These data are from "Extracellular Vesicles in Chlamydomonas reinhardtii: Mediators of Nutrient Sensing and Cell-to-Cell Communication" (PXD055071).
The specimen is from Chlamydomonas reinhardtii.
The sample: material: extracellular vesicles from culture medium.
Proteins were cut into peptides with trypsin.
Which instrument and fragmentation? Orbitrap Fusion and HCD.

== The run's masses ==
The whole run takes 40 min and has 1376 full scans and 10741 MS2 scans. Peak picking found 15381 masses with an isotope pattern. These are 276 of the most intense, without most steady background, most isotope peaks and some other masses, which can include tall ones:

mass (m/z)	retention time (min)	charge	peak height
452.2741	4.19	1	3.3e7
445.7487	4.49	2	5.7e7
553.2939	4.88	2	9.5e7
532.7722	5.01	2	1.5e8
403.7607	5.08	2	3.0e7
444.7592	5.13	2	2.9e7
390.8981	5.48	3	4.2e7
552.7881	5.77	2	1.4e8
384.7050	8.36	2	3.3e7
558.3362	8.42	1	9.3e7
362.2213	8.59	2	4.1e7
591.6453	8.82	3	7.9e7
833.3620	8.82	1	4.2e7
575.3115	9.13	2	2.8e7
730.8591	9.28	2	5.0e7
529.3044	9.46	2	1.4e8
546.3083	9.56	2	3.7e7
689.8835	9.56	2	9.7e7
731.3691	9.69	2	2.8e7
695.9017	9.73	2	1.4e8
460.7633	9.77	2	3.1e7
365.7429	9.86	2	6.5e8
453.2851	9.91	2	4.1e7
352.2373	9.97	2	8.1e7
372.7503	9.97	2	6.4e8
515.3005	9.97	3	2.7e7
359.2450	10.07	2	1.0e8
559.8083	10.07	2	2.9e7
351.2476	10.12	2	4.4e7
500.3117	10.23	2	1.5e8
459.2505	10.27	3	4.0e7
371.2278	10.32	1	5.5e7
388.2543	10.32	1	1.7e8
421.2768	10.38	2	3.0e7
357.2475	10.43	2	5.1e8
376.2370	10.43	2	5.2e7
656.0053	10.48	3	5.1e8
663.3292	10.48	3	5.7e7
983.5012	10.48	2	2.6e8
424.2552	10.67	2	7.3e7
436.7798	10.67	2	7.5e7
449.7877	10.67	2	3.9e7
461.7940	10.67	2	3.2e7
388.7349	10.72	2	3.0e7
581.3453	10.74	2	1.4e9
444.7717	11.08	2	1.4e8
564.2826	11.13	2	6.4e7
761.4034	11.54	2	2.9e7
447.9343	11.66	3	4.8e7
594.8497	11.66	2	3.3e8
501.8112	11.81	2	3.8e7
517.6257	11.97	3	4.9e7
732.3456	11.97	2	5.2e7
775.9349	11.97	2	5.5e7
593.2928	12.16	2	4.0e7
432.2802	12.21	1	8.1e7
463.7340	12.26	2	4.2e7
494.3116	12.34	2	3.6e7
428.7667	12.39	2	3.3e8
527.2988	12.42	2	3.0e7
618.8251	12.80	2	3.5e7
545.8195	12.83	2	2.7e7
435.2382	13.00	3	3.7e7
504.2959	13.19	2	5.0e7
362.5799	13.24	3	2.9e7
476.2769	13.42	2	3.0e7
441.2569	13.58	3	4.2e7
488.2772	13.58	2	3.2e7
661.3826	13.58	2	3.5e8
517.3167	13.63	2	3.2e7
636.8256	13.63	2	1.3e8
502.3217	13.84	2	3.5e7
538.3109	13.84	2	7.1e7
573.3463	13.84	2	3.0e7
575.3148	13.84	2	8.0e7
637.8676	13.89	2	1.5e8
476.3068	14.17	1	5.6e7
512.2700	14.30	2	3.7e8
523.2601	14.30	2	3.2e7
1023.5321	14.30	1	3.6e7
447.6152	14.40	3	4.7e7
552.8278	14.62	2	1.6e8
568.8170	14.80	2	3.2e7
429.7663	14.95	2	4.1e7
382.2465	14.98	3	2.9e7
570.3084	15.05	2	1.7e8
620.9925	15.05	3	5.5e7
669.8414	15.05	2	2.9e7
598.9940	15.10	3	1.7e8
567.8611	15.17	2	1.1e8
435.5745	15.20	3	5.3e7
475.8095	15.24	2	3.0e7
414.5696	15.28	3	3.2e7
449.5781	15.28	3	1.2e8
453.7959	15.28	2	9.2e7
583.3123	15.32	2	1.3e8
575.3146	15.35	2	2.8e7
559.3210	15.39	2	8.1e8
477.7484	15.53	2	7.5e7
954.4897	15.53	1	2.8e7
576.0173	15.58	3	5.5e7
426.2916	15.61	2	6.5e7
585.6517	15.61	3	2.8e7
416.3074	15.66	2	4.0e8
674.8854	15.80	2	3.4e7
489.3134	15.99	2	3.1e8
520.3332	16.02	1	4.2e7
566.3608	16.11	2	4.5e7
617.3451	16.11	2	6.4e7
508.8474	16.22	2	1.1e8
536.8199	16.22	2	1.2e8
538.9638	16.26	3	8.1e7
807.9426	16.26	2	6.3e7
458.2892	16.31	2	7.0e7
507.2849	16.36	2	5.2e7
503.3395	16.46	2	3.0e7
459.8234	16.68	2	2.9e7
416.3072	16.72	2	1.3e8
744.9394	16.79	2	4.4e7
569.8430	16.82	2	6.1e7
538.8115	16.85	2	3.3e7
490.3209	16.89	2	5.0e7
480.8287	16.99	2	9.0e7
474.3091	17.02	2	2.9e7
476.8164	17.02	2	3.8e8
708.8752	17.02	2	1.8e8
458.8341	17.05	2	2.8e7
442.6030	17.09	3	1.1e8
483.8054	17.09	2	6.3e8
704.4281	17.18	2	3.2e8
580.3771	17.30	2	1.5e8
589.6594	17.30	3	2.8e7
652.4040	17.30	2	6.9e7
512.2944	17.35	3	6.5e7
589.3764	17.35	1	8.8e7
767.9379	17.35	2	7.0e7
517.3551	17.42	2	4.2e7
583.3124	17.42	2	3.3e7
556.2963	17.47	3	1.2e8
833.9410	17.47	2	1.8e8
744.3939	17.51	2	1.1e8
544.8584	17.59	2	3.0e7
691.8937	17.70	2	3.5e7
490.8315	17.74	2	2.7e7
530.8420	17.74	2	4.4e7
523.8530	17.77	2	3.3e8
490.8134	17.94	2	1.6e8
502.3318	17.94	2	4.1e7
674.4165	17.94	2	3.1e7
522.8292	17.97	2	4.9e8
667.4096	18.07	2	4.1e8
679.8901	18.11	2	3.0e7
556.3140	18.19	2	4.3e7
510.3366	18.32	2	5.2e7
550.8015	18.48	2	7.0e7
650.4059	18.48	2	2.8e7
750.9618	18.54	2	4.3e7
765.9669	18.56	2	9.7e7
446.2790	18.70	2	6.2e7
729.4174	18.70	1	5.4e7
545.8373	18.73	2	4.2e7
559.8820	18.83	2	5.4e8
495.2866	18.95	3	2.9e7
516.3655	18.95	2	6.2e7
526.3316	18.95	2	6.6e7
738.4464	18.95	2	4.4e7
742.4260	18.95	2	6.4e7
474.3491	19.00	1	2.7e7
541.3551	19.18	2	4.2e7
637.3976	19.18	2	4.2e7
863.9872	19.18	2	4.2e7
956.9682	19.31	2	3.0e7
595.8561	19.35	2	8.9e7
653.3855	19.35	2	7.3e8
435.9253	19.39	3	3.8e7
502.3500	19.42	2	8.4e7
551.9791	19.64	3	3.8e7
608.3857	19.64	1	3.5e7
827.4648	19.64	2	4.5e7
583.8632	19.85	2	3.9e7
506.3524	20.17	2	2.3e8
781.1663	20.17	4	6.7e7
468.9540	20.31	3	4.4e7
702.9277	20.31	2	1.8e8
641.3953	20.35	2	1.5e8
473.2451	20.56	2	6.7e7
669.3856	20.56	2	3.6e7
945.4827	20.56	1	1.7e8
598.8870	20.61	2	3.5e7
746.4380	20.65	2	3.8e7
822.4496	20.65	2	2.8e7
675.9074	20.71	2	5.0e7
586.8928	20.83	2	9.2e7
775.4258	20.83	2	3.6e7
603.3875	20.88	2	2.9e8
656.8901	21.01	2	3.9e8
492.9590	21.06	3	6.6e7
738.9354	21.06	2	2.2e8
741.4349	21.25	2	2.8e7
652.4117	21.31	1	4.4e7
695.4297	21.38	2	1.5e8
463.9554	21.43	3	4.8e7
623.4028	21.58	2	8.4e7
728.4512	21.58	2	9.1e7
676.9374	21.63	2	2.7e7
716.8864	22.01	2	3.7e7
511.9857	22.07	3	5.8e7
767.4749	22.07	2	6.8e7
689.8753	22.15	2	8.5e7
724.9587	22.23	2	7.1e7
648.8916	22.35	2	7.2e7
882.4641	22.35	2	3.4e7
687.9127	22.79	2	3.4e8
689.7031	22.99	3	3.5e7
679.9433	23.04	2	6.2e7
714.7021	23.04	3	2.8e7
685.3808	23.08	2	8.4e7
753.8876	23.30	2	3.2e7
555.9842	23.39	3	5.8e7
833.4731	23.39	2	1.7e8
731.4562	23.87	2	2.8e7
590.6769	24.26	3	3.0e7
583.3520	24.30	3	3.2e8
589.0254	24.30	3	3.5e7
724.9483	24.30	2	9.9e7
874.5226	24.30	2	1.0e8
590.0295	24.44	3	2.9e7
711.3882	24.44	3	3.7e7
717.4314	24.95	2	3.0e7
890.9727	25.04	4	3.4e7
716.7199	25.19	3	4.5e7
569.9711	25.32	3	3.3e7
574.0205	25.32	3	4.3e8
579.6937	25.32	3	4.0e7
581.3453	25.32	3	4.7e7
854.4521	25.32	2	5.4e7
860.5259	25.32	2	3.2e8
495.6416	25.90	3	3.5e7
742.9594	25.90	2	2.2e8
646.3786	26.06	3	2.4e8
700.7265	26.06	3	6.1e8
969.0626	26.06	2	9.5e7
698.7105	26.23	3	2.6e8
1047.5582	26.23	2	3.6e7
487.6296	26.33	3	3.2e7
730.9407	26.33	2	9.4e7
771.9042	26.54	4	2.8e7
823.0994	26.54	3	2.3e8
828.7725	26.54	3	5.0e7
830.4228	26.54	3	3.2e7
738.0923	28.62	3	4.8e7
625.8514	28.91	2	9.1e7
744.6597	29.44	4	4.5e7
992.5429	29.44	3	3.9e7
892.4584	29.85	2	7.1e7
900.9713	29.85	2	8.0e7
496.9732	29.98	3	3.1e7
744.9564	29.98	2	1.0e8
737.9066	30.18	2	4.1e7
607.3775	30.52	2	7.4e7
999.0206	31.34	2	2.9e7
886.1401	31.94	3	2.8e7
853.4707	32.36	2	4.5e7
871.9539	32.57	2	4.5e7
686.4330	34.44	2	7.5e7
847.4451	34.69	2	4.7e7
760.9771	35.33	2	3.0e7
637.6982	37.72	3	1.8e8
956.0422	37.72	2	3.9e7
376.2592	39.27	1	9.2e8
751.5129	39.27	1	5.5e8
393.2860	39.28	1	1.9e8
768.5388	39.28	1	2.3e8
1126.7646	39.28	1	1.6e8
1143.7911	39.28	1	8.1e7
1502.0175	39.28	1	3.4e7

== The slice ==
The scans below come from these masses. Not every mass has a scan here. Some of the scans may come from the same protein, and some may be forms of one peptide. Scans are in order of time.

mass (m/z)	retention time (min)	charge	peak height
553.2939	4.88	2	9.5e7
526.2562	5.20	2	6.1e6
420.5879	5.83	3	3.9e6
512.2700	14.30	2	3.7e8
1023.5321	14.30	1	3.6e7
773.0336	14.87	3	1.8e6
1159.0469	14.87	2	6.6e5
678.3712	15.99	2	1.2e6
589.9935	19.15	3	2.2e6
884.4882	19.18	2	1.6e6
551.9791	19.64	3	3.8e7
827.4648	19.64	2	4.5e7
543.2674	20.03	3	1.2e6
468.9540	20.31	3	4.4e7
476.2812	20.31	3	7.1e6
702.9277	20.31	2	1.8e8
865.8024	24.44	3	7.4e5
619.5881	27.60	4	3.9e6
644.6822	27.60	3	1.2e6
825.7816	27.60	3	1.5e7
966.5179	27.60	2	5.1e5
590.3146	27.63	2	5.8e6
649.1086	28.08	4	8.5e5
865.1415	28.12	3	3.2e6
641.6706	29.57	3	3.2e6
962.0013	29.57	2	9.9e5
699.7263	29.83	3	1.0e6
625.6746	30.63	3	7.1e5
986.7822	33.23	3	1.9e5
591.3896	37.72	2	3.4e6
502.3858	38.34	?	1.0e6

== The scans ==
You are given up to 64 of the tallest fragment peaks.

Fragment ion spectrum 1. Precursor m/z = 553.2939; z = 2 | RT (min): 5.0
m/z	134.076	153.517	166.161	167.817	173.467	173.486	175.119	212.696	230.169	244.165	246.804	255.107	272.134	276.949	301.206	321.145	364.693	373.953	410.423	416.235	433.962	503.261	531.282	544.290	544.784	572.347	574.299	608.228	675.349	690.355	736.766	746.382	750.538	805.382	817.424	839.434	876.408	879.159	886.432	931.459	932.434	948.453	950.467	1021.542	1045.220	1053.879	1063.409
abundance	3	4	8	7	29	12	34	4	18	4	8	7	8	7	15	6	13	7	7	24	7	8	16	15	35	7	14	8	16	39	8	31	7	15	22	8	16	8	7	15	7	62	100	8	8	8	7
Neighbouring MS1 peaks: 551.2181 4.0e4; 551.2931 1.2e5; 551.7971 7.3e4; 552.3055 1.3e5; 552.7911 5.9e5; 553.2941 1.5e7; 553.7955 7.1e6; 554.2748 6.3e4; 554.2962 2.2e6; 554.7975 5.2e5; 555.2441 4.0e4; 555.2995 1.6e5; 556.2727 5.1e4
Putative IDs:
  [+229.1629]-ADSATAANR	almost certain, 99%
Peak annotations: 175.119 -> y1; 230.169 -> whole tag; 272.134 -> y2-NH3; 301.206 -> b1; 416.235 -> b2; 503.261 -> b3; 544.290 -> precursor-H2O++; 544.784 -> precursor-NH3++; 574.299 -> b4; 675.349 -> b5; 690.355 -> y7; 746.382 -> b6; 805.382 -> y8; 817.424 -> b7; 931.459 -> b8

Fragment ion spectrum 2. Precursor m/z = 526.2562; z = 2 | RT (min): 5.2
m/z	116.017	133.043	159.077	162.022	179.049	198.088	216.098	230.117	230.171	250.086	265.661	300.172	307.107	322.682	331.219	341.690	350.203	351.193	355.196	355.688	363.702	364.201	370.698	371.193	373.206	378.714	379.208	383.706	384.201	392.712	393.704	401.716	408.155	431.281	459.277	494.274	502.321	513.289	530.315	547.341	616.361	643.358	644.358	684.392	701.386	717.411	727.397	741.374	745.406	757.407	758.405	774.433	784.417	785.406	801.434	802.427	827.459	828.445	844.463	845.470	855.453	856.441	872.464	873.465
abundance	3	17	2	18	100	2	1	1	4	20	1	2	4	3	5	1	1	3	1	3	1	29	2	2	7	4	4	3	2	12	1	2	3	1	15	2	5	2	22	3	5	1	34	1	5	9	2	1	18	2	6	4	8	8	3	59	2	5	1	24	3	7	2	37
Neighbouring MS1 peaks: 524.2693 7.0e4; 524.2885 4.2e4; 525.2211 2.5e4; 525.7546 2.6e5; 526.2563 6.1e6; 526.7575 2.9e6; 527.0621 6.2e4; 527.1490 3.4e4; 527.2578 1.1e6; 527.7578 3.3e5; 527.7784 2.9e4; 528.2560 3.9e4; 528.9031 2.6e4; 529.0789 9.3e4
Putative IDs:
  [+229.1629]-TQANTGAC[+57.0215]	almost certain, 99%
Peak annotations: 133.043 -> Imm-C(cam); 159.077 -> TG internal; 179.049 -> y1; 198.088 -> NT-H2O internal; 216.098 -> NT internal; 230.171 -> whole tag; 250.086 -> y2; 307.107 -> y3; 331.219 -> b1; 408.155 -> y4; 431.281 -> a2; 459.277 -> b2; 502.321 -> a3; 513.289 -> b3-NH3; 530.315 -> b3; 616.361 -> a4; 644.358 -> b4; 717.411 -> a5; 727.397 -> b5-H2O; 745.406 -> b5; 774.433 -> a6; 784.417 -> b6-H2O; 785.406 -> b6-NH3; 802.427 -> b6; 845.470 -> a7; 855.453 -> b7-H2O; 856.441 -> b7-NH3; 873.465 -> b7

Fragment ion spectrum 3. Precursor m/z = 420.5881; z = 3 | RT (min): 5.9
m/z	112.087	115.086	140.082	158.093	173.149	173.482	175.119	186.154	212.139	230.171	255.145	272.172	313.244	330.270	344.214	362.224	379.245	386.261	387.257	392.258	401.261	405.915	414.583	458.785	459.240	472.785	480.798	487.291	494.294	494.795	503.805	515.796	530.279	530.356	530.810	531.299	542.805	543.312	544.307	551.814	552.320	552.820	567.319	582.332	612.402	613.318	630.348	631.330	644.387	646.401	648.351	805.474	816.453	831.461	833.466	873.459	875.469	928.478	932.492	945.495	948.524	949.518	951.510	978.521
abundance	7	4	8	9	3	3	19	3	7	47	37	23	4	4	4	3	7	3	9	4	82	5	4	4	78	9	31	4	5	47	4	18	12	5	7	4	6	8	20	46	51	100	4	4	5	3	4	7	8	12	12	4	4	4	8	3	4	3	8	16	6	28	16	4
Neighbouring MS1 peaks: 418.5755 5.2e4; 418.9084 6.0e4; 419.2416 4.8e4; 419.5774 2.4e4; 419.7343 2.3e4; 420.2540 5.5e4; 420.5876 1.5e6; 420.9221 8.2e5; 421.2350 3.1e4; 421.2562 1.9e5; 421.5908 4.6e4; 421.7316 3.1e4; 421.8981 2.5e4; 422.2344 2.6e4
Putative IDs:
  [+229.1629]-GGDATK[+229.1629]PR	almost certain, 99%
Peak annotations: 112.087 -> Imm-R-NH3; 158.093 -> y1-NH3; 175.119 -> y1; 230.171 -> whole tag; 255.145 -> y2-NH3; 272.172 -> y2; 344.214 -> b2; 392.258 -> y5-H2O++; 401.261 -> y5++; 414.583 -> precursor-H2O+++; 459.240 -> b3; 494.795 -> b6++; 530.279 -> b4; 612.402 -> y3-NH3; 613.318 -> b5-H2O; 631.330 -> b5

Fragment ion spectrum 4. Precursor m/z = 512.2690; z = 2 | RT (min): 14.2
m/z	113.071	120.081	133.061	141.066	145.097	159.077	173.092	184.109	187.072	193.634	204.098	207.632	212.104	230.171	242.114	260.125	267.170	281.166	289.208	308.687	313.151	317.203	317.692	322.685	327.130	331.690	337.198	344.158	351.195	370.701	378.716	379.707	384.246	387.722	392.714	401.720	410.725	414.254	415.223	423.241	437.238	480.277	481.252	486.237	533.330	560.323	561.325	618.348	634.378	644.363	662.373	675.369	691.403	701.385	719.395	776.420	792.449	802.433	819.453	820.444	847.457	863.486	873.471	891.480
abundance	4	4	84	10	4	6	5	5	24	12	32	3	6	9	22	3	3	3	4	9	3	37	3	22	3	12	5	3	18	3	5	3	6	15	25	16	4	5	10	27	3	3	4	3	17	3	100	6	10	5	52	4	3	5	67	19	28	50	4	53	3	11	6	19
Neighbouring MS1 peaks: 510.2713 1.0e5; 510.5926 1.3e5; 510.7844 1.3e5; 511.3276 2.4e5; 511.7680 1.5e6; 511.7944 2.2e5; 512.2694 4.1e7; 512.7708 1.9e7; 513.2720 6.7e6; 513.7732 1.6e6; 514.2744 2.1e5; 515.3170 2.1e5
Putative IDs:
  [+229.1629]-SPFTGTAN	almost certain, 99%
Peak annotations: 120.081 -> Imm-F; 133.061 -> y1; 141.066 -> TG-H2O internal; 145.097 -> TA-CO internal; 159.077 -> TG internal; 173.092 -> TA internal; 187.072 -> y2-NH3; 204.098 -> y2; 230.171 -> whole tag; 242.114 -> TGT-H2O internal; 260.125 -> TGT internal; 289.208 -> a1; 317.203 -> b1; 344.158 -> y4-H2O; 414.254 -> b2; 533.330 -> a3; 561.325 -> b3; 634.378 -> a4; 644.363 -> b4-H2O; 662.373 -> b4; 691.403 -> a5; 701.385 -> b5-H2O; 719.395 -> b5; 792.449 -> a6; 802.433 -> b6-H2O; 820.444 -> b6; 863.486 -> a7; 873.471 -> b7-H2O; 891.480 -> b7

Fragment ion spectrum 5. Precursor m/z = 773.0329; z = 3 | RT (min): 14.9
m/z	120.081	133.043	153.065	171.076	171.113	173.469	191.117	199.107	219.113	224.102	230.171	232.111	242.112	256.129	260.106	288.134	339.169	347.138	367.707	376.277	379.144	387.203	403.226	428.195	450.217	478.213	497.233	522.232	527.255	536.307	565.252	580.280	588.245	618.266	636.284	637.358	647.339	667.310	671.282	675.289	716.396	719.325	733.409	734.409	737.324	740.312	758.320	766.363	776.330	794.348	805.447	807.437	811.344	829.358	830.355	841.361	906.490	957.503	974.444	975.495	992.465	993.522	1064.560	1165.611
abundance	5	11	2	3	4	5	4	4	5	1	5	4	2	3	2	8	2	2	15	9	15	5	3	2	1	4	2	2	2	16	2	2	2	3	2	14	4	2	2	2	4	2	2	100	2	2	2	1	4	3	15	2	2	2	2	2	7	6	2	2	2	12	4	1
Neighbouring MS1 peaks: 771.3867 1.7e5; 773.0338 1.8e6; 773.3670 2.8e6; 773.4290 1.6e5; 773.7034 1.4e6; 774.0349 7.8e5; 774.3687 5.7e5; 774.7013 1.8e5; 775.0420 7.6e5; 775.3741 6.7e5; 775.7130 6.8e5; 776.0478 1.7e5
Putative IDs:
  FAC[+57.0215]VSATGPTC[+57.0215]TASTAPTC[+57.0215]K[+229.1629]	almost certain, 99%
Peak annotations: 120.081 -> Imm-F; 133.043 -> Imm-C(cam); 171.113 -> PT-CO internal; 191.117 -> a2; 199.107 -> PT internal; 219.113 -> b2; 230.171 -> whole tag; 232.111 -> C[+57.0215]V-CO internal; 256.129 -> TGP internal; 260.106 -> C[+57.0215]V internal; 347.138 -> C[+57.0215]VS internal; 367.707 -> y4++; 376.277 -> y1; 379.144 -> b3; 403.226 -> y5++; 450.217 -> a4; 478.213 -> b4; 536.307 -> y2; 565.252 -> b5; 618.266 -> b6-H2O; 636.284 -> b6; 637.358 -> y3; 716.396 -> y4-H2O; 719.325 -> b7-H2O; 734.409 -> y4; 737.324 -> b7; 776.330 -> b8-H2O; 794.348 -> b8; 805.447 -> y5; 906.490 -> y6; 974.444 -> b10-H2O; 992.465 -> b10; 993.522 -> y7; 1064.560 -> y8; 1165.611 -> y9

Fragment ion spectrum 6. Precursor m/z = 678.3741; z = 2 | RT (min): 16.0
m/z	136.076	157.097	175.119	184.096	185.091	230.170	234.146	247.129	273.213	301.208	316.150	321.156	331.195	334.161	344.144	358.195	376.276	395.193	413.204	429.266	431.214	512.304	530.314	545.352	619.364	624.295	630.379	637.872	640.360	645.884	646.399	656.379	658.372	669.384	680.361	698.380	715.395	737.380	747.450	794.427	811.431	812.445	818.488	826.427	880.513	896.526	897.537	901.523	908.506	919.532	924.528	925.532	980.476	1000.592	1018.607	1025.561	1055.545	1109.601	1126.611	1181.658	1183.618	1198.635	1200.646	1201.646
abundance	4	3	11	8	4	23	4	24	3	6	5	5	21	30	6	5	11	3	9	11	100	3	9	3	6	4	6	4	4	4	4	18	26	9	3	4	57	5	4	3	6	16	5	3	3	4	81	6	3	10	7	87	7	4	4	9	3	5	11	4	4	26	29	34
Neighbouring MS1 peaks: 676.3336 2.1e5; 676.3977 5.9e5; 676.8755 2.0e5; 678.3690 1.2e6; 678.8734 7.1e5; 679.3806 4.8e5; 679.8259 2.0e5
Putative IDs: no confident match

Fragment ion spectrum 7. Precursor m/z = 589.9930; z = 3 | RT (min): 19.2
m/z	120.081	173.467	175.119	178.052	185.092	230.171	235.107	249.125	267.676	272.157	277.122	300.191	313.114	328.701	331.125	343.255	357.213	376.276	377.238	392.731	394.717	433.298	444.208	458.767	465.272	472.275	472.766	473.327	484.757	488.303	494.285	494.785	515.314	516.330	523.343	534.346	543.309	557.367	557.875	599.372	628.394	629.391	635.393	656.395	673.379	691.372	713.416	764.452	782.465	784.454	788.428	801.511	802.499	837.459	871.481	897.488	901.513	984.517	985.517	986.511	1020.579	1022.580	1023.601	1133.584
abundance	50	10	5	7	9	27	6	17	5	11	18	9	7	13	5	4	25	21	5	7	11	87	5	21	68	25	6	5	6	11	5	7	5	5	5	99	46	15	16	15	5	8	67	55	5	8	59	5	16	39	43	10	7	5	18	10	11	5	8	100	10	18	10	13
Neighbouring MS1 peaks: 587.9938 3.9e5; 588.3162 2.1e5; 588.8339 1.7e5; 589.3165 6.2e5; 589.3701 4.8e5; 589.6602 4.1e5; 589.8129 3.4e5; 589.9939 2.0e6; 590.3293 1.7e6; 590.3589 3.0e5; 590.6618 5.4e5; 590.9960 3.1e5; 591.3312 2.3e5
Putative IDs:
  [+229.1629]-NQALGASDFTTGK[+229.1629]	almost certain, 99%
Peak annotations: 120.081 -> Imm-F; 230.171 -> whole tag; 249.125 -> FT internal; 267.676 -> y3++; 331.125 -> GASD internal; 376.276 -> y1; 433.298 -> y2; 472.275 -> b2; 515.314 -> a3; 516.330 -> y3-H2O; 534.346 -> y3; 543.309 -> b3; 635.393 -> y4; 656.395 -> b4; 713.416 -> b5; 764.452 -> y5-H2O; 782.465 -> y5; 784.454 -> b6; 871.481 -> b7; 897.488 -> y6; 984.517 -> y7; 986.511 -> b8; 1133.584 -> b9

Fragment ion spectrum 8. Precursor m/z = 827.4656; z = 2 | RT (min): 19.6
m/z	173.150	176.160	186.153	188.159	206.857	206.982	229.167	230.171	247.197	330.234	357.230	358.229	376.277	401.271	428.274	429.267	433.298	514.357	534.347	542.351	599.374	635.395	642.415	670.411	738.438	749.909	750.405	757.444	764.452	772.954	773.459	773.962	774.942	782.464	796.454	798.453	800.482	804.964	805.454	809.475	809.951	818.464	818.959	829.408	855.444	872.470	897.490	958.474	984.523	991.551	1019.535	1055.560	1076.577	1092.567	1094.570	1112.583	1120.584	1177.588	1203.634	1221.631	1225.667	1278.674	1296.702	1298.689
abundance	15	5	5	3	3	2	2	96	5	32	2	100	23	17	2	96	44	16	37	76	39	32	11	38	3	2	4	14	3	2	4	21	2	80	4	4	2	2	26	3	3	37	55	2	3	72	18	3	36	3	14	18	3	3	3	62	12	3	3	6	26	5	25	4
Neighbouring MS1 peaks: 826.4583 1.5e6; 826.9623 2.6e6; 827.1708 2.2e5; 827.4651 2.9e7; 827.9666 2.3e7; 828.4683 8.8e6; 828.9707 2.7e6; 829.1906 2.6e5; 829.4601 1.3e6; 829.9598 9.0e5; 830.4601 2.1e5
Against scan 7, the neutral mass is about 114.04 Da lighter. Shared peaks include that scan's y1, y2, y3, y4, y5, y6 and y7. Shifted by that mass: that scan's b2 to 358.229 (b1 here), b3 to 429.267 (b2 here), b4 to 542.351 (b3 here), b5 to 599.374 (b4 here), b6 to 670.411 (b5 here).
Putative IDs:
  [+229.1629]-QALGASDFTTGK[+229.1629]	almost certain, 99%
Peak annotations: 230.171 -> whole tag; 330.234 -> a1; 358.229 -> b1; 376.277 -> y1; 401.271 -> a2; 429.267 -> b2; 433.298 -> y2; 514.357 -> a3; 534.347 -> y3; 542.351 -> b3; 599.374 -> b4; 635.395 -> y4; 642.415 -> a5; 670.411 -> b5; 757.444 -> b6; 764.452 -> y5-H2O; 782.464 -> y5; 818.464 -> precursor-H2O++; 818.959 -> precursor-NH3++; 855.444 -> b7-NH3; 872.470 -> b7; 897.490 -> y6; 984.523 -> y7; 1019.535 -> b8; 1055.560 -> y8; 1094.570 -> y9-H2O; 1112.583 -> y9; 1120.584 -> b9; 1203.634 -> b10-H2O; 1221.631 -> b10; 1225.667 -> y10; 1296.702 -> y11

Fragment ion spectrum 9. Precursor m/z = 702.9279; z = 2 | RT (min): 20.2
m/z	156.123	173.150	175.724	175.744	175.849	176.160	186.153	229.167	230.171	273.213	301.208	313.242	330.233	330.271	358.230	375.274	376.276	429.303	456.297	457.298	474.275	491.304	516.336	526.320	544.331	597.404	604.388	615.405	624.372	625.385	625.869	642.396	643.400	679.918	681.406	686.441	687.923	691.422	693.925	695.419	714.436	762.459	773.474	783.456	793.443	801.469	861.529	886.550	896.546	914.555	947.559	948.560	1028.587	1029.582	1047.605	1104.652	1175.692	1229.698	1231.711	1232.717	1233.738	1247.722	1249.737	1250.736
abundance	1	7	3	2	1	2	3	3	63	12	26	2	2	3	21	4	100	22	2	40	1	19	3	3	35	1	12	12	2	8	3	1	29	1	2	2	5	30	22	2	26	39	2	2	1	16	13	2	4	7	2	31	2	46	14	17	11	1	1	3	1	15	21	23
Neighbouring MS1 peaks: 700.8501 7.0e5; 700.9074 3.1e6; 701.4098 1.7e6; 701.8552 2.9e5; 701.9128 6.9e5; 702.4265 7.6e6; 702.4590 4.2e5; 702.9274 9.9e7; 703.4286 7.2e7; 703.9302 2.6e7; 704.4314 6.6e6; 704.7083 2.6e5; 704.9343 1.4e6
Putative IDs:
  [+229.1629]-AGVSVASLDK[+229.1629]	almost certain, 99%
Peak annotations: 230.171 -> whole tag; 273.213 -> a1; 301.208 -> b1; 330.233 -> a2; 358.230 -> b2; 376.276 -> y1; 429.303 -> a3; 457.298 -> b3; 474.275 -> y2-NH3; 491.304 -> y2; 516.336 -> a4; 526.320 -> b4-H2O; 544.331 -> b4; 604.388 -> y3; 615.405 -> a5; 625.385 -> b5-H2O; 643.400 -> b5; 686.441 -> a6; 691.422 -> y4; 693.925 -> precursor-H2O++; 714.436 -> b6; 762.459 -> y5; 773.474 -> a7; 783.456 -> b7-H2O; 801.469 -> b7; 861.529 -> y6; 896.546 -> b8-H2O; 914.555 -> b8; 948.560 -> y7; 1029.582 -> b9; 1104.652 -> y9

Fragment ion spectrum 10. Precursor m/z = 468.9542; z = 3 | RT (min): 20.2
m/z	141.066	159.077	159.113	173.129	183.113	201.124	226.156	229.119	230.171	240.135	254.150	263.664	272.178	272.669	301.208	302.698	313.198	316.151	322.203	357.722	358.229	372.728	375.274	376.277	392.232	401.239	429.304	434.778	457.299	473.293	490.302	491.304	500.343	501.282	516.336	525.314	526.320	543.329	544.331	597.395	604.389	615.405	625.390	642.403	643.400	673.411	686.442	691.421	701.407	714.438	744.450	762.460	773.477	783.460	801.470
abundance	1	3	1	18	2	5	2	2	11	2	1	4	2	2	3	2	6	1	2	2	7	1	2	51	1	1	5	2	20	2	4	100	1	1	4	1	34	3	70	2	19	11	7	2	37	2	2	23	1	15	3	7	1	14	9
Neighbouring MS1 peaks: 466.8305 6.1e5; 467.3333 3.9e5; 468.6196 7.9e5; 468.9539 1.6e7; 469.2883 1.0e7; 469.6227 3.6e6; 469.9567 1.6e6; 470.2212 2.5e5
The same neutral mass as scan 9, at another charge and at about the same time. The peaks in common include that scan's b5, b6, b7, y1, y2, y3, y4 and y5.
Putative IDs:
  [+229.1629]-AGVSVASLDK[+229.1629]	almost certain, 99%
Peak annotations: 141.066 -> AS-H2O internal; 159.077 -> AS internal; 173.129 -> SL-CO internal; 183.113 -> SL-H2O internal; 201.124 -> SL internal; 229.119 -> LD internal; 230.171 -> whole tag; 301.208 -> b1; 302.698 -> y3++; 316.151 -> SLD internal; 358.229 -> b2; 372.728 -> y5-H2O++; 376.277 -> y1; 429.304 -> a3; 457.299 -> b3; 473.293 -> y2-H2O; 491.304 -> y2; 516.336 -> a4; 526.320 -> b4-H2O; 544.331 -> b4; 604.389 -> y3; 615.405 -> a5; 625.390 -> b5-H2O; 643.400 -> b5; 673.411 -> y4-H2O; 686.442 -> a6; 691.421 -> y4; 714.438 -> b6; 744.450 -> y5-H2O; 762.460 -> y5; 773.477 -> a7; 783.460 -> b7-H2O; 801.470 -> b7

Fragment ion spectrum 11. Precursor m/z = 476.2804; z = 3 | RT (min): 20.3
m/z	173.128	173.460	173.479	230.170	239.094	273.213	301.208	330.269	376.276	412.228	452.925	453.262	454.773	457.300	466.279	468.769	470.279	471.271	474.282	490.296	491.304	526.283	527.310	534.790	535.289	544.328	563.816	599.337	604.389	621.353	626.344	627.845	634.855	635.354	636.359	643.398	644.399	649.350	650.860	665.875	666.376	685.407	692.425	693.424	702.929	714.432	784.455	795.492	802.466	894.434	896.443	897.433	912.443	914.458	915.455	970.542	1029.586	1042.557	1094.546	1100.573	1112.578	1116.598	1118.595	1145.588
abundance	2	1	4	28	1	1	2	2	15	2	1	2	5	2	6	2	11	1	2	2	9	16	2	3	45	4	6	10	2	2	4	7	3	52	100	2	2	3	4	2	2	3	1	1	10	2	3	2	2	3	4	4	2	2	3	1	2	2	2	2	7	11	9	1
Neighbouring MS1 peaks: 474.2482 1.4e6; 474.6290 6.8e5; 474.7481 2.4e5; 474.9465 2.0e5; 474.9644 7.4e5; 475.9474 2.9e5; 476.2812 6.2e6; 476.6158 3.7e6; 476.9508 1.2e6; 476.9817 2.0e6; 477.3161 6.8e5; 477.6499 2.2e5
Putative IDs: none found

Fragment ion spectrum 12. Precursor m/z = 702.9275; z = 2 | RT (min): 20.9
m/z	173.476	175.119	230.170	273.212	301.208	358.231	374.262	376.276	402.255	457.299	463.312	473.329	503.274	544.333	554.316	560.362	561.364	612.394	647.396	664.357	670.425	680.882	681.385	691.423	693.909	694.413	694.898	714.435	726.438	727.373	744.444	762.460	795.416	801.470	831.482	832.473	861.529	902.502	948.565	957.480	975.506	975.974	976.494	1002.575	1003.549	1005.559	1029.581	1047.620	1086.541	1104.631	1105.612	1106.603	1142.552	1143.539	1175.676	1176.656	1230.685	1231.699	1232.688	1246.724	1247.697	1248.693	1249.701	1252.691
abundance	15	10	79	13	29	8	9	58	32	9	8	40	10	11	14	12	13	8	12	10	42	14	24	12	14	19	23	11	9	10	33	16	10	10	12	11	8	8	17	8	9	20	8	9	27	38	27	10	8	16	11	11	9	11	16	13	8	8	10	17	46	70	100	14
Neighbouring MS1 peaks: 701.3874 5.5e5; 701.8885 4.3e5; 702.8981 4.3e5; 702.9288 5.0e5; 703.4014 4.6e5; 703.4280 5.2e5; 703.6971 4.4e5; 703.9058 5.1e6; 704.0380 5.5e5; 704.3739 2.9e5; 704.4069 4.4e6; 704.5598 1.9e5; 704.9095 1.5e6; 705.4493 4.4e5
Same neutral mass as scan 10, in a different charge state. Shared peaks include that scan's b2, b3, b4, b6, b7, y1, y4 and y5.
Putative IDs:
  [+229.1629]-AGVSVASLDK[+229.1629]	almost certain, 99%
Peak annotations: 230.170 -> whole tag; 273.212 -> a1; 301.208 -> b1; 358.231 -> b2; 376.276 -> y1; 457.299 -> b3; 544.333 -> b4; 691.423 -> y4; 694.413 -> precursor-NH3++; 714.435 -> b6; 744.444 -> y5-H2O; 762.460 -> y5; 801.470 -> b7; 861.529 -> y6; 948.565 -> y7; 1029.581 -> b9; 1047.620 -> y8

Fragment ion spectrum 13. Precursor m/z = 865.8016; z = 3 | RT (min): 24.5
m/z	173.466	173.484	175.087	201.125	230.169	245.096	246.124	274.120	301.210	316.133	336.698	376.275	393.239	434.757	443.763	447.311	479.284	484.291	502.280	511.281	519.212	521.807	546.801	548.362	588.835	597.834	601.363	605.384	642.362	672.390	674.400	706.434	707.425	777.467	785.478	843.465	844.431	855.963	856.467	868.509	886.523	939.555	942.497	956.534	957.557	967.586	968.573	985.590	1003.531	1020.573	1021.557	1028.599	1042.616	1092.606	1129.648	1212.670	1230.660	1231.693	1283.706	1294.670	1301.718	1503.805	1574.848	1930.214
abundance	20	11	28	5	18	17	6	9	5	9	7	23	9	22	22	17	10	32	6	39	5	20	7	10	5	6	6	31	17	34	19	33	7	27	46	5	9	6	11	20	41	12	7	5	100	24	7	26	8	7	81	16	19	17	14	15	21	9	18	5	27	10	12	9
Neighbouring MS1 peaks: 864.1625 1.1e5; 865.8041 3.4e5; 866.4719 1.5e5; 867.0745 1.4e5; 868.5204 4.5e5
Putative IDs:
  [+229.1629]-AAQTALTVGSTAW[+15.9949]APM[+15.9949]ATGTAK[+229.1629]	highly likely, 85%
Peak annotations: 201.125 -> TV internal; 230.169 -> whole tag; 245.096 -> PM[+15.9949] internal; 246.124 -> AW[+15.9949]-CO internal; 274.120 -> AW[+15.9949] internal; 301.210 -> b1; 316.133 -> APM[+15.9949] internal; 376.275 -> y1; 447.311 -> y2; 479.284 -> y8-CH4SO++; 502.280 -> y8-H2O++; 511.281 -> y8++; 546.801 -> y9++; 548.362 -> y3; 601.363 -> b4; 605.384 -> y4; 672.390 -> b5; 706.434 -> y5; 777.467 -> y6; 785.478 -> b6; 868.509 -> b7-H2O; 886.523 -> b7; 957.557 -> y8-CH4SO; 967.586 -> b8-H2O; 968.573 -> b8-NH3; 985.590 -> b8; 1021.557 -> y8; 1028.599 -> y9-CH4SO; 1042.616 -> b9; 1092.606 -> y9; 1129.648 -> b10; 1212.670 -> b11-H2O; 1283.706 -> b12-H2O; 1294.670 -> y10; 1301.718 -> b12; 1503.805 -> b13; 1574.848 -> b14

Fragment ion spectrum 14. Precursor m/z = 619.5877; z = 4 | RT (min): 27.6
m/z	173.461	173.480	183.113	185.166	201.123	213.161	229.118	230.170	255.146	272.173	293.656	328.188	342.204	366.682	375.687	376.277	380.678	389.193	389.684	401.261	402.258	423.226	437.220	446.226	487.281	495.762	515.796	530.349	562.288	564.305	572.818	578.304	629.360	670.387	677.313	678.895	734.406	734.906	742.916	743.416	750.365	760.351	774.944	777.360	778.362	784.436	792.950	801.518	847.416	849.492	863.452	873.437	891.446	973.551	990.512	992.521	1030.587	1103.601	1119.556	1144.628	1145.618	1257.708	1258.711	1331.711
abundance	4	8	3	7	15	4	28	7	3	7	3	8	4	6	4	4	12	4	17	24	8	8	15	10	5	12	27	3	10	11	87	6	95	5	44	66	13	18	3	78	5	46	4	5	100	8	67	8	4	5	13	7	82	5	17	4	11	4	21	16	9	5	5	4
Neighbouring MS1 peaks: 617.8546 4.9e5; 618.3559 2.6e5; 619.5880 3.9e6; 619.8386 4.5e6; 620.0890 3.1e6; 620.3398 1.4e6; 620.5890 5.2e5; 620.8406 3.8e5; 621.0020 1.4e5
Putative IDs:
  [+229.1629]-ATC[+57.0215]DTIVEVLNGGDATK[+229.1629]PR	almost certain, 99%
Peak annotations: 185.166 -> IV-CO internal; 201.123 -> VE-CO internal; 213.161 -> IV internal; 229.118 -> VE internal; 230.170 -> whole tag; 255.146 -> y2-NH3; 272.173 -> y2; 328.188 -> VEV internal; 342.204 -> IVE internal; 401.261 -> y5++; 402.258 -> b2; 487.281 -> y7++; 515.796 -> y8++; 530.349 -> ATK[+229.1629] internal; 562.288 -> b3; 564.305 -> y9-NH3++; 572.818 -> y9++; 629.360 -> y10++; 670.387 -> y11-NH3++; 677.313 -> b4; 678.895 -> y11++; 734.406 -> y12-H2O++; 734.906 -> y12-NH3++; 743.416 -> y12++; 750.365 -> a5; 760.351 -> b5-H2O; 778.362 -> b5; 784.436 -> y13-NH3++; 792.950 -> y13++; 801.518 -> y5; 849.492 -> y14++; 863.452 -> a6; 873.437 -> b6-H2O; 891.446 -> b6; 990.512 -> b7; 1030.587 -> y8; 1119.556 -> b8; 1144.628 -> y9; 1257.708 -> y10; 1258.711 -> y10 13C; 1331.711 -> b10

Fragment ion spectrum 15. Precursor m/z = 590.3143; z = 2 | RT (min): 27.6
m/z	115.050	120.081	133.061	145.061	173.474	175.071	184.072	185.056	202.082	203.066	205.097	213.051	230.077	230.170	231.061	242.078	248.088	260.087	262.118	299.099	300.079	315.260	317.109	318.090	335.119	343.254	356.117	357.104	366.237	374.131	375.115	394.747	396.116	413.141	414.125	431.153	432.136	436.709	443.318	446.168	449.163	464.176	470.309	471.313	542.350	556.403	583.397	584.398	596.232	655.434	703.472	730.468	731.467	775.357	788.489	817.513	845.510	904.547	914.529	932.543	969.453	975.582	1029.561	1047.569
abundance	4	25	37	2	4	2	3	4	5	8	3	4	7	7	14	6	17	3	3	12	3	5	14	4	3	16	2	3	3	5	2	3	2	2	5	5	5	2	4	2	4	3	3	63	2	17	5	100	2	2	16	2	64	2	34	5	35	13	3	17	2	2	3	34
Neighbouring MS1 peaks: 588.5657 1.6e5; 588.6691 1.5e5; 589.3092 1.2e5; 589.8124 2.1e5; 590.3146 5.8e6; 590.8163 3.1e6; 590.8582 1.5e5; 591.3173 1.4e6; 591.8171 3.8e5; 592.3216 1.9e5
Putative IDs:
  [+229.1629]-LQLFGGSDN	almost certain, 99%
Peak annotations: 115.050 -> y1-H2O; 120.081 -> Imm-F; 133.061 -> y1; 145.061 -> GS internal; 175.071 -> SD-CO internal; 184.072 -> GGS-H2O internal; 185.056 -> SD-H2O internal; 202.082 -> GGS internal; 203.066 -> SD internal; 205.097 -> FG internal; 230.077 -> y2-H2O; 230.170 -> whole tag; 231.061 -> y2-NH3; 242.078 -> GSD-H2O internal; 248.088 -> y2; 260.087 -> GSD internal; 262.118 -> FGG internal; 315.260 -> a1; 317.109 -> y3-H2O; 318.090 -> y3-NH3; 335.119 -> y3; 343.254 -> b1; 374.131 -> y4-H2O; 375.115 -> y4-NH3; 431.153 -> y5-H2O; 432.136 -> y5-NH3; 443.318 -> a2; 449.163 -> y5; 471.313 -> b2; 556.403 -> a3; 584.398 -> b3; 596.232 -> y6; 703.472 -> a4; 731.467 -> b4; 788.489 -> b5; 817.513 -> a6; 845.510 -> b6; 904.547 -> a7; 914.529 -> b7-H2O; 932.543 -> b7; 1029.561 -> b8-H2O; 1047.569 -> b8

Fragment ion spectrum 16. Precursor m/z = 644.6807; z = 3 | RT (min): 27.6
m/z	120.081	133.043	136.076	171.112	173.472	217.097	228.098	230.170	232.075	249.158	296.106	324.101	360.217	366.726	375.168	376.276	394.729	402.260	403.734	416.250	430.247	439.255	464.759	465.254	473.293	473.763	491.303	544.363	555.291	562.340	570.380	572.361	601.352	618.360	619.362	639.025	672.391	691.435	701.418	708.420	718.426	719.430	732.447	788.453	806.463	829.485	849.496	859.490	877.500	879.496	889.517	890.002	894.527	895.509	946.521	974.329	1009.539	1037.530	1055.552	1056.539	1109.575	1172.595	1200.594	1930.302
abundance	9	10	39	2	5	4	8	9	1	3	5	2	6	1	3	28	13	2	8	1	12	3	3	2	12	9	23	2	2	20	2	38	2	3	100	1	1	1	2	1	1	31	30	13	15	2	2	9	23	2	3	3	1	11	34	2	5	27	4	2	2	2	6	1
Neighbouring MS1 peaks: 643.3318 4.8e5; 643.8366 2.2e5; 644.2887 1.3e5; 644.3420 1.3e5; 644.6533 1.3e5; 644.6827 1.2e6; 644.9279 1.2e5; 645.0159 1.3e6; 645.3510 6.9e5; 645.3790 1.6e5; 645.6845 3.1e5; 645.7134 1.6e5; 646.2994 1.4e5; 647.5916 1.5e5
Putative IDs:
  [+229.1629]-TAAVFSAC[+57.0215]YLGADK[+229.1629]	almost certain, 99%
Peak annotations: 120.081 -> Imm-F; 133.043 -> Imm-C(cam); 136.076 -> Imm-Y; 171.112 -> AV internal; 230.170 -> whole tag; 232.075 -> AC[+57.0215] internal; 296.106 -> C[+57.0215]Y-CO internal; 324.101 -> C[+57.0215]Y internal; 366.726 -> y5++; 376.276 -> y1; 402.260 -> b2; 439.255 -> y6-H2O++; 473.293 -> b3; 491.303 -> y2; 544.363 -> a4; 562.340 -> y3; 572.361 -> b4; 601.352 -> y4-H2O; 619.362 -> y4; 691.435 -> a5; 701.418 -> b5-H2O; 719.430 -> b5; 732.447 -> y5; 788.453 -> b6-H2O; 806.463 -> b6; 859.490 -> b7-H2O; 877.500 -> b7; 895.509 -> y6; 1009.539 -> a8; 1037.530 -> b8; 1172.595 -> a9; 1200.594 -> b9

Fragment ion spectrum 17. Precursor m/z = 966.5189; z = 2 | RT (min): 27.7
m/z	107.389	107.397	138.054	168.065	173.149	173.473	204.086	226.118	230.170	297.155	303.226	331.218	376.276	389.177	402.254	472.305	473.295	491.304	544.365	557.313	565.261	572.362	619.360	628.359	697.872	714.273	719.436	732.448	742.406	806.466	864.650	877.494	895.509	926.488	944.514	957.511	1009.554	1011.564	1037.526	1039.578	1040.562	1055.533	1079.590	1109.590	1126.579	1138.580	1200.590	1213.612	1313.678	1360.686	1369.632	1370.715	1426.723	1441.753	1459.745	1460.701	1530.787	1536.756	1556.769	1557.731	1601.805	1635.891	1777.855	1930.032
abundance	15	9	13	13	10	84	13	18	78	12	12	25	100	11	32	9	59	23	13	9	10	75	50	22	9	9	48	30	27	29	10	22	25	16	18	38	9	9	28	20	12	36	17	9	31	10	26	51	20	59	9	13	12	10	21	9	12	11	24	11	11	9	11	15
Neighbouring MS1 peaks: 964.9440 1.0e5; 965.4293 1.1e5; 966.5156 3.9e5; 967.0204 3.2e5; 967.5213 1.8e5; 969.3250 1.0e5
The same neutral mass as scan 16, at another charge and at about the same time. The peaks in common include scan 16's b7, b8, b9, y1, y2, y4, y5 and y6.
Putative IDs:
  [+229.1629]-TAAVFSAC[+57.0215]YLGADK[+229.1629]	almost certain, 99%
Peak annotations: 230.170 -> whole tag; 303.226 -> a1; 331.218 -> b1; 376.276 -> y1; 402.254 -> b2; 473.295 -> b3; 491.304 -> y2; 544.365 -> a4; 572.362 -> b4; 619.360 -> y4; 719.436 -> b5; 732.448 -> y5; 806.466 -> b6; 877.494 -> b7; 895.509 -> y6; 957.511 -> precursor-H2O++; 1037.526 -> b8; 1055.533 -> y7; 1126.579 -> y8; 1200.590 -> b9; 1213.612 -> y9; 1313.678 -> b10; 1360.686 -> y10; 1370.715 -> b11; 1441.753 -> b12; 1459.745 -> y11; 1530.787 -> y12; 1556.769 -> b13; 1601.805 -> y13

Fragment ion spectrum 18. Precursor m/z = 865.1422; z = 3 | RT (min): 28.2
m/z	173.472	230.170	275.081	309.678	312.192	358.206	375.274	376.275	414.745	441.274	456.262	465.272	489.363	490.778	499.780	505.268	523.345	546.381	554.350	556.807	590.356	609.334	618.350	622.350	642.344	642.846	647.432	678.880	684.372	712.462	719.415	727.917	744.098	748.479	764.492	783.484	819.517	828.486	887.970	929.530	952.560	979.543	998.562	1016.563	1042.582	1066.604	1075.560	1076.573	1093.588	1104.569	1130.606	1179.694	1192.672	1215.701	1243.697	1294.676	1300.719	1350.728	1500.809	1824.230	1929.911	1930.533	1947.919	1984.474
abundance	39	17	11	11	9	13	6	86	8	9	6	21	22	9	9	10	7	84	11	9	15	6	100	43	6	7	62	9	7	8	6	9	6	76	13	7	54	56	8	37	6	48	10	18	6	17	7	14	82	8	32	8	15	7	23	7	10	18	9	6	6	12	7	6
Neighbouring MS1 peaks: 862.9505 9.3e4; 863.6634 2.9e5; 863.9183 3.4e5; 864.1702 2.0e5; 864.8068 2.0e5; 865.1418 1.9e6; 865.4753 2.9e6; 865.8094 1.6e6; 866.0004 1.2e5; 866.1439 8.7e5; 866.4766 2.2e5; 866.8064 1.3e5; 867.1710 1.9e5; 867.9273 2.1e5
Putative IDs:
  [+229.1629]-M[+15.9949]QLPLTSNLGTVNC[+57.0215]ATTGIK[+229.1629]	almost certain, 99%
Peak annotations: 230.170 -> whole tag; 275.081 -> NC[+57.0215] internal; 312.192 -> PLT internal; 376.275 -> y1; 489.363 -> y2; 505.268 -> b2; 546.381 -> y3; 554.350 -> b3-CH4SO; 590.356 -> a3; 618.350 -> b3; 647.432 -> y4; 748.479 -> y5; 764.492 -> b5-CH4SO; 819.517 -> y6; 828.486 -> b5; 929.530 -> b6; 979.543 -> y7; 998.562 -> b7-H2O; 1016.563 -> b7; 1075.560 -> y8-H2O; 1076.573 -> y8-NH3; 1093.588 -> y8; 1130.606 -> b8; 1179.694 -> b9-CH4SO; 1192.672 -> y9; 1215.701 -> a9; 1243.697 -> b9; 1300.719 -> b10; 1350.728 -> y11; 1500.809 -> b12

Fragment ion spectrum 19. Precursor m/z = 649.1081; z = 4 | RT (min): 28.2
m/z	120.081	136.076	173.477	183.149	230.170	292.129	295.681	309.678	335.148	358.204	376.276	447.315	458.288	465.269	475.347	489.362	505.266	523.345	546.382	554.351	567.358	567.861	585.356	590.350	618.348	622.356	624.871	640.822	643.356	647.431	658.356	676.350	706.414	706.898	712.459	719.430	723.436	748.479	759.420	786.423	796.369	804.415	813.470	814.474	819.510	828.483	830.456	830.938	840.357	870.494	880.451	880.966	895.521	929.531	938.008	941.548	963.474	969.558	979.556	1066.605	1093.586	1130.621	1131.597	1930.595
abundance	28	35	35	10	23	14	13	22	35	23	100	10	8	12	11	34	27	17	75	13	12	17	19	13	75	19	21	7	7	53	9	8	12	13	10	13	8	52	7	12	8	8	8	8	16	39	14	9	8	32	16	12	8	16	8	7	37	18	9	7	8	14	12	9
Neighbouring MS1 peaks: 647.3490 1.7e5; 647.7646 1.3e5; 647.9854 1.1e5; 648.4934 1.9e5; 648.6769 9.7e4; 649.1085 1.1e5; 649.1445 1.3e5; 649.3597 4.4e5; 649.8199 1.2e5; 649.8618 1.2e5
Same neutral mass as scan 18, at another charge and at about the same time. Shared peaks include scan 18's y1, y2, y3, y4, y5, y6, y7 and y8.
Putative IDs:
  [+229.1629]-M[+15.9949]QLPLTSNLGTVNC[+57.0215]ATTGIK[+229.1629]	almost certain, 99%
Peak annotations: 230.170 -> whole tag; 376.276 -> y1; 489.362 -> y2; 505.266 -> b2; 546.382 -> y3; 554.351 -> b3-CH4SO; 590.350 -> a3; 618.348 -> b3; 647.431 -> y4; 748.479 -> y5; 819.510 -> y6; 828.483 -> b5; 929.531 -> b6; 979.556 -> y7; 1066.605 -> b8-CH4SO; 1093.586 -> y8; 1130.621 -> b8

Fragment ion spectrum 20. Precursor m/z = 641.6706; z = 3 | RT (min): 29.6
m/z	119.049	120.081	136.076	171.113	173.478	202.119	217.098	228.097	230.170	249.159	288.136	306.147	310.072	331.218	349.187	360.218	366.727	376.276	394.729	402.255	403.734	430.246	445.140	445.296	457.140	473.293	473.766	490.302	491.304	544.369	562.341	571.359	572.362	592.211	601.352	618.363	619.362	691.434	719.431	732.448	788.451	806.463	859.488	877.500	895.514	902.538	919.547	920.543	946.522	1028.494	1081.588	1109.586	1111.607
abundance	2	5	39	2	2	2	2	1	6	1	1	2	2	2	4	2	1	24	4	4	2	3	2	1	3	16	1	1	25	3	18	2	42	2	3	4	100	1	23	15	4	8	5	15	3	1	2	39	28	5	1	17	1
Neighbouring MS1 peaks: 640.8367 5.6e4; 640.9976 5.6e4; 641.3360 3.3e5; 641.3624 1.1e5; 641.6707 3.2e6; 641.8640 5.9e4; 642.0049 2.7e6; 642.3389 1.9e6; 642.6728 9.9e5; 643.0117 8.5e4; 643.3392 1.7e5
Compared with scan 16, this peptide measures about 9.03 Da lighter. Recurring here: scan 16's b7, y1, y2, y3, y4, y5, y5++ and y6. Moved by the same mass: scan 16's b8 to 1028.494.
Putative IDs:
  [+229.1629]-TAAVFSAC[+47.9847]YLGADK[+229.1629]	highly likely, 90%
Peak annotations: 120.081 -> Imm-F; 136.076 -> Imm-Y; 171.113 -> AV internal; 230.170 -> whole tag; 288.136 -> FSA-H2O internal; 306.147 -> FSA internal; 310.072 -> SAC[+47.9847] internal; 331.218 -> b1; 366.727 -> y5++; 376.276 -> y1; 402.255 -> b2; 445.296 -> a3; 457.140 -> FSAC[+47.9847] internal; 473.293 -> b3; 491.304 -> y2; 544.369 -> a4; 562.341 -> y3; 572.362 -> b4; 601.352 -> y4-H2O; 619.362 -> y4; 691.434 -> a5; 719.431 -> b5; 732.448 -> y5; 788.451 -> b6-H2O; 806.463 -> b6; 859.488 -> b7-H2O; 877.500 -> b7; 895.514 -> y6; 1028.494 -> b8

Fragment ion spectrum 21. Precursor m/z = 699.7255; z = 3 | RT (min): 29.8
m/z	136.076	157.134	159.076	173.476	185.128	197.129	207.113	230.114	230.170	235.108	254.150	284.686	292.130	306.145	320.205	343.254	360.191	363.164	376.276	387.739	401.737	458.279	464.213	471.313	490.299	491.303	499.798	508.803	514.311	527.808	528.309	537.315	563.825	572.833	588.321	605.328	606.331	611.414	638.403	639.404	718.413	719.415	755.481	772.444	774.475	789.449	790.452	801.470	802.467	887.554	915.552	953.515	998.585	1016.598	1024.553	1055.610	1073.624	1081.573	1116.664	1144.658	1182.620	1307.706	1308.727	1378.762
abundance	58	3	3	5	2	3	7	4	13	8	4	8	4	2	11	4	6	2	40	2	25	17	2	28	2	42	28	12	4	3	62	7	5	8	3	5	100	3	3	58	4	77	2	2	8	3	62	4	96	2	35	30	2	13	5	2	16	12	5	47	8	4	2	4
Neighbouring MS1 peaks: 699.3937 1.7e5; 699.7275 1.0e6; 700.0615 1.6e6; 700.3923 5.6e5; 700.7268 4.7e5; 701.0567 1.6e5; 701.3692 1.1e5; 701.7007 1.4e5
Putative IDs:
  [+229.1629]-IQPAYLTGAYAIDDK[+229.1629]	almost certain, 99%
Peak annotations: 136.076 -> Imm-Y; 157.134 -> AI-CO internal; 159.076 -> TG internal; 185.128 -> AI internal; 207.113 -> AY-CO internal; 230.114 -> TGA internal; 230.170 -> whole tag; 235.108 -> AY internal; 292.130 -> GAY internal; 306.145 -> AYA internal; 343.254 -> b1; 363.164 -> GAYA internal; 376.276 -> y1; 471.313 -> b2; 491.303 -> y2; 588.321 -> y3-H2O; 606.331 -> y3; 639.404 -> b4; 719.415 -> y4; 772.444 -> y5-H2O; 774.475 -> a5; 790.452 -> y5; 802.467 -> b5; 887.554 -> a6; 915.552 -> b6; 953.515 -> y6; 998.585 -> b7-H2O; 1016.598 -> b7; 1024.553 -> y7; 1055.610 -> b8-H2O; 1073.624 -> b8; 1081.573 -> y8; 1116.664 -> a9; 1144.658 -> b9; 1182.620 -> y9; 1378.762 -> b11

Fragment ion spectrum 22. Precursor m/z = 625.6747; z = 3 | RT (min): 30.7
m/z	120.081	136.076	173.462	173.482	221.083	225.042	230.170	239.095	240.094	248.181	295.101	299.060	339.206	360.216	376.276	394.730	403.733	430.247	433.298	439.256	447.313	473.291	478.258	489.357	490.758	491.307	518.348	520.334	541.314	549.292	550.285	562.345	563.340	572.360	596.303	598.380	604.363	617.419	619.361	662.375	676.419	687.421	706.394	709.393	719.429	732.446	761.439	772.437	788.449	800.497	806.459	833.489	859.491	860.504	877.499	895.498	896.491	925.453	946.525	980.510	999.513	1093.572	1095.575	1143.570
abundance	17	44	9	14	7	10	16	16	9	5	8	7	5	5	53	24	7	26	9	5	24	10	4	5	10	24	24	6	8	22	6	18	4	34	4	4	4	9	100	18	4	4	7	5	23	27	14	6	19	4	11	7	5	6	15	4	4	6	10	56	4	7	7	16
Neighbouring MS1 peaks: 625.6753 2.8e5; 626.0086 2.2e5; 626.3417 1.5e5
Against scan 16, this peptide measures about 57.02 Da lighter. The peaks in common include scan 16's b5, b6, b7, y1, y2, y3, y4 and y5. Moved by the same mass: that scan's b8 to 980.510, b9 to 1143.570.
Putative IDs:
  [+229.1629]-TAAVFSACYLGADK[+229.1629]	almost certain, 99%
Peak annotations: 120.081 -> Imm-F; 136.076 -> Imm-Y; 230.170 -> whole tag; 376.276 -> y1; 439.256 -> y6-H2O++; 473.291 -> b3; 490.758 -> y7-H2O++; 491.307 -> y2; 562.345 -> y3; 572.360 -> b4; 619.361 -> y4; 719.429 -> b5; 732.446 -> y5; 788.449 -> b6-H2O; 806.459 -> b6; 859.491 -> b7-H2O; 877.499 -> b7; 980.510 -> b8; 1143.570 -> b9

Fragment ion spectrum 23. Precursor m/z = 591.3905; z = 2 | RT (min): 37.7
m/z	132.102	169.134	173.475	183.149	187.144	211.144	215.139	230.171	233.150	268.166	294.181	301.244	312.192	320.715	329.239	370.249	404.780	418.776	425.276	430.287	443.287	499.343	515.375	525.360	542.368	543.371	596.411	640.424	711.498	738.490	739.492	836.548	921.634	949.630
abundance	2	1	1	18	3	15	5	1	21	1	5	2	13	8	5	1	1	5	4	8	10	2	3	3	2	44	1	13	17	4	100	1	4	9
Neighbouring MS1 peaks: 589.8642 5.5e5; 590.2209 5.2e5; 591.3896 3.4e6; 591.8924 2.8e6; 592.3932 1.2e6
Putative IDs:
  [+229.1629]-VTLPVPITL	almost certain, 99%
Peak annotations: 132.102 -> y1; 183.149 -> LP-CO internal; 211.144 -> LP internal; 215.139 -> y2-H2O; 230.171 -> whole tag; 233.150 -> y2; 294.181 -> PVP internal; 301.244 -> a1; 312.192 -> TLP internal; 329.239 -> b1; 425.276 -> y4-H2O; 430.287 -> b2; 443.287 -> y4; 515.375 -> a3; 525.360 -> b3-H2O; 543.371 -> b3; 640.424 -> b4; 711.498 -> a5; 739.492 -> b5; 836.548 -> b6; 921.634 -> a7; 949.630 -> b7

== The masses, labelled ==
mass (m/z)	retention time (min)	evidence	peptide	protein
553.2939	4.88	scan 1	[+229.1629]-ADSATAANR	Uncharacterized protein (A0A2K3DCH9)
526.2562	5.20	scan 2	[+229.1629]-TQANTGAC[+57.0215]	Uncharacterized protein (A0A2K3DCH9)
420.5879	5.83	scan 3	[+229.1629]-GGDATK[+229.1629]PR	Uncharacterized protein (A0A2K3DCH9)
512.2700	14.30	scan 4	[+229.1629]-SPFTGTAN	Uncharacterized protein (A0A2K3DCH9)
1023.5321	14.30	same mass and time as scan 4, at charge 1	[+229.1629]-SPFTGTAN	Uncharacterized protein (A0A2K3DCH9)
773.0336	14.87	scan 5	FAC[+57.0215]VSATGPTC[+57.0215]TASTAPTC[+57.0215]K[+229.1629]	Uncharacterized protein (A0A2K3DCH9)
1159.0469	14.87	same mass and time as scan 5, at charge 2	FAC[+57.0215]VSATGPTC[+57.0215]TASTAPTC[+57.0215]K[+229.1629]	Uncharacterized protein (A0A2K3DCH9)
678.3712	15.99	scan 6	unknown	-
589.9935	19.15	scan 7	[+229.1629]-NQALGASDFTTGK[+229.1629]	Uncharacterized protein (A0A2K3DCH9)
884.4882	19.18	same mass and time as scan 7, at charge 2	[+229.1629]-NQALGASDFTTGK[+229.1629]	Uncharacterized protein (A0A2K3DCH9)
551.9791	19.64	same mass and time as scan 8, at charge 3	[+229.1629]-QALGASDFTTGK[+229.1629]	Uncharacterized protein (A0A2K3DCH9)
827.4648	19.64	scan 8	[+229.1629]-QALGASDFTTGK[+229.1629]	Uncharacterized protein (A0A2K3DCH9)
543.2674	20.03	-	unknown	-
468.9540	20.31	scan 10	[+229.1629]-AGVSVASLDK[+229.1629]	Uncharacterized protein (A0A2K3DCH9)
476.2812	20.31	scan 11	unknown	-
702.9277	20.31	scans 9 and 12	[+229.1629]-AGVSVASLDK[+229.1629]	Uncharacterized protein (A0A2K3DCH9)
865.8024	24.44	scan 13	[+229.1629]-AAQTALTVGSTAW[+15.9949]APM[+15.9949]ATGTAK[+229.1629]	Uncharacterized protein (A0A2K3DCH9)
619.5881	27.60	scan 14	[+229.1629]-ATC[+57.0215]DTIVEVLNGGDATK[+229.1629]PR	Uncharacterized protein (A0A2K3DCH9)
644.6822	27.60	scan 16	[+229.1629]-TAAVFSAC[+57.0215]YLGADK[+229.1629]	Uncharacterized protein (A0A2K3DCH9)
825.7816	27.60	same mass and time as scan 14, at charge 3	[+229.1629]-ATC[+57.0215]DTIVEVLNGGDATK[+229.1629]PR	Uncharacterized protein (A0A2K3DCH9)
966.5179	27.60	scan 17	[+229.1629]-TAAVFSAC[+57.0215]YLGADK[+229.1629]	Uncharacterized protein (A0A2K3DCH9)
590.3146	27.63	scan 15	[+229.1629]-LQLFGGSDN	Uncharacterized protein (A0A2K3DCH9)
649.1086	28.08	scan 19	[+229.1629]-M[+15.9949]QLPLTSNLGTVNC[+57.0215]ATTGIK[+229.1629]	Uncharacterized protein (A0A2K3DCH9)
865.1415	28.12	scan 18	[+229.1629]-M[+15.9949]QLPLTSNLGTVNC[+57.0215]ATTGIK[+229.1629]	Uncharacterized protein (A0A2K3DCH9)
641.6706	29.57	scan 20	[+229.1629]-TAAVFSAC[+47.9847]YLGADK[+229.1629]	Uncharacterized protein (A0A2K3DCH9)
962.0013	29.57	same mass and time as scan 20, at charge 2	[+229.1629]-TAAVFSAC[+47.9847]YLGADK[+229.1629]	Uncharacterized protein (A0A2K3DCH9)
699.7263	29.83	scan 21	[+229.1629]-IQPAYLTGAYAIDDK[+229.1629]	Uncharacterized protein (A0A2K3DCH9)
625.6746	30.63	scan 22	[+229.1629]-TAAVFSACYLGADK[+229.1629]	Uncharacterized protein (A0A2K3DCH9)
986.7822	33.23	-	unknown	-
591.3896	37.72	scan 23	[+229.1629]-VTLPVPITL	Uncharacterized protein (A0A2K3DCH9)
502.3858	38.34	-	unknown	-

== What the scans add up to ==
- Scans 1, 2, 3, 4, 5, 7, 8, 9, 10, 12, 13, 14, 15, 16, 17, 18, 19, 20, 21, 22 and 23: 15 peptides of Uncharacterized protein (CHLRE_09g392867v5, A0A2K3DCH9). These scans cover residues 1395-1413, 1491-1499, 1502-1511, 1686-1700, 1765-1786, 2090-2117, 2290-2303, 2340-2348, 2380-2399, 2409-2416, 2432-2444 and 2461-2469 of its 4389 residues.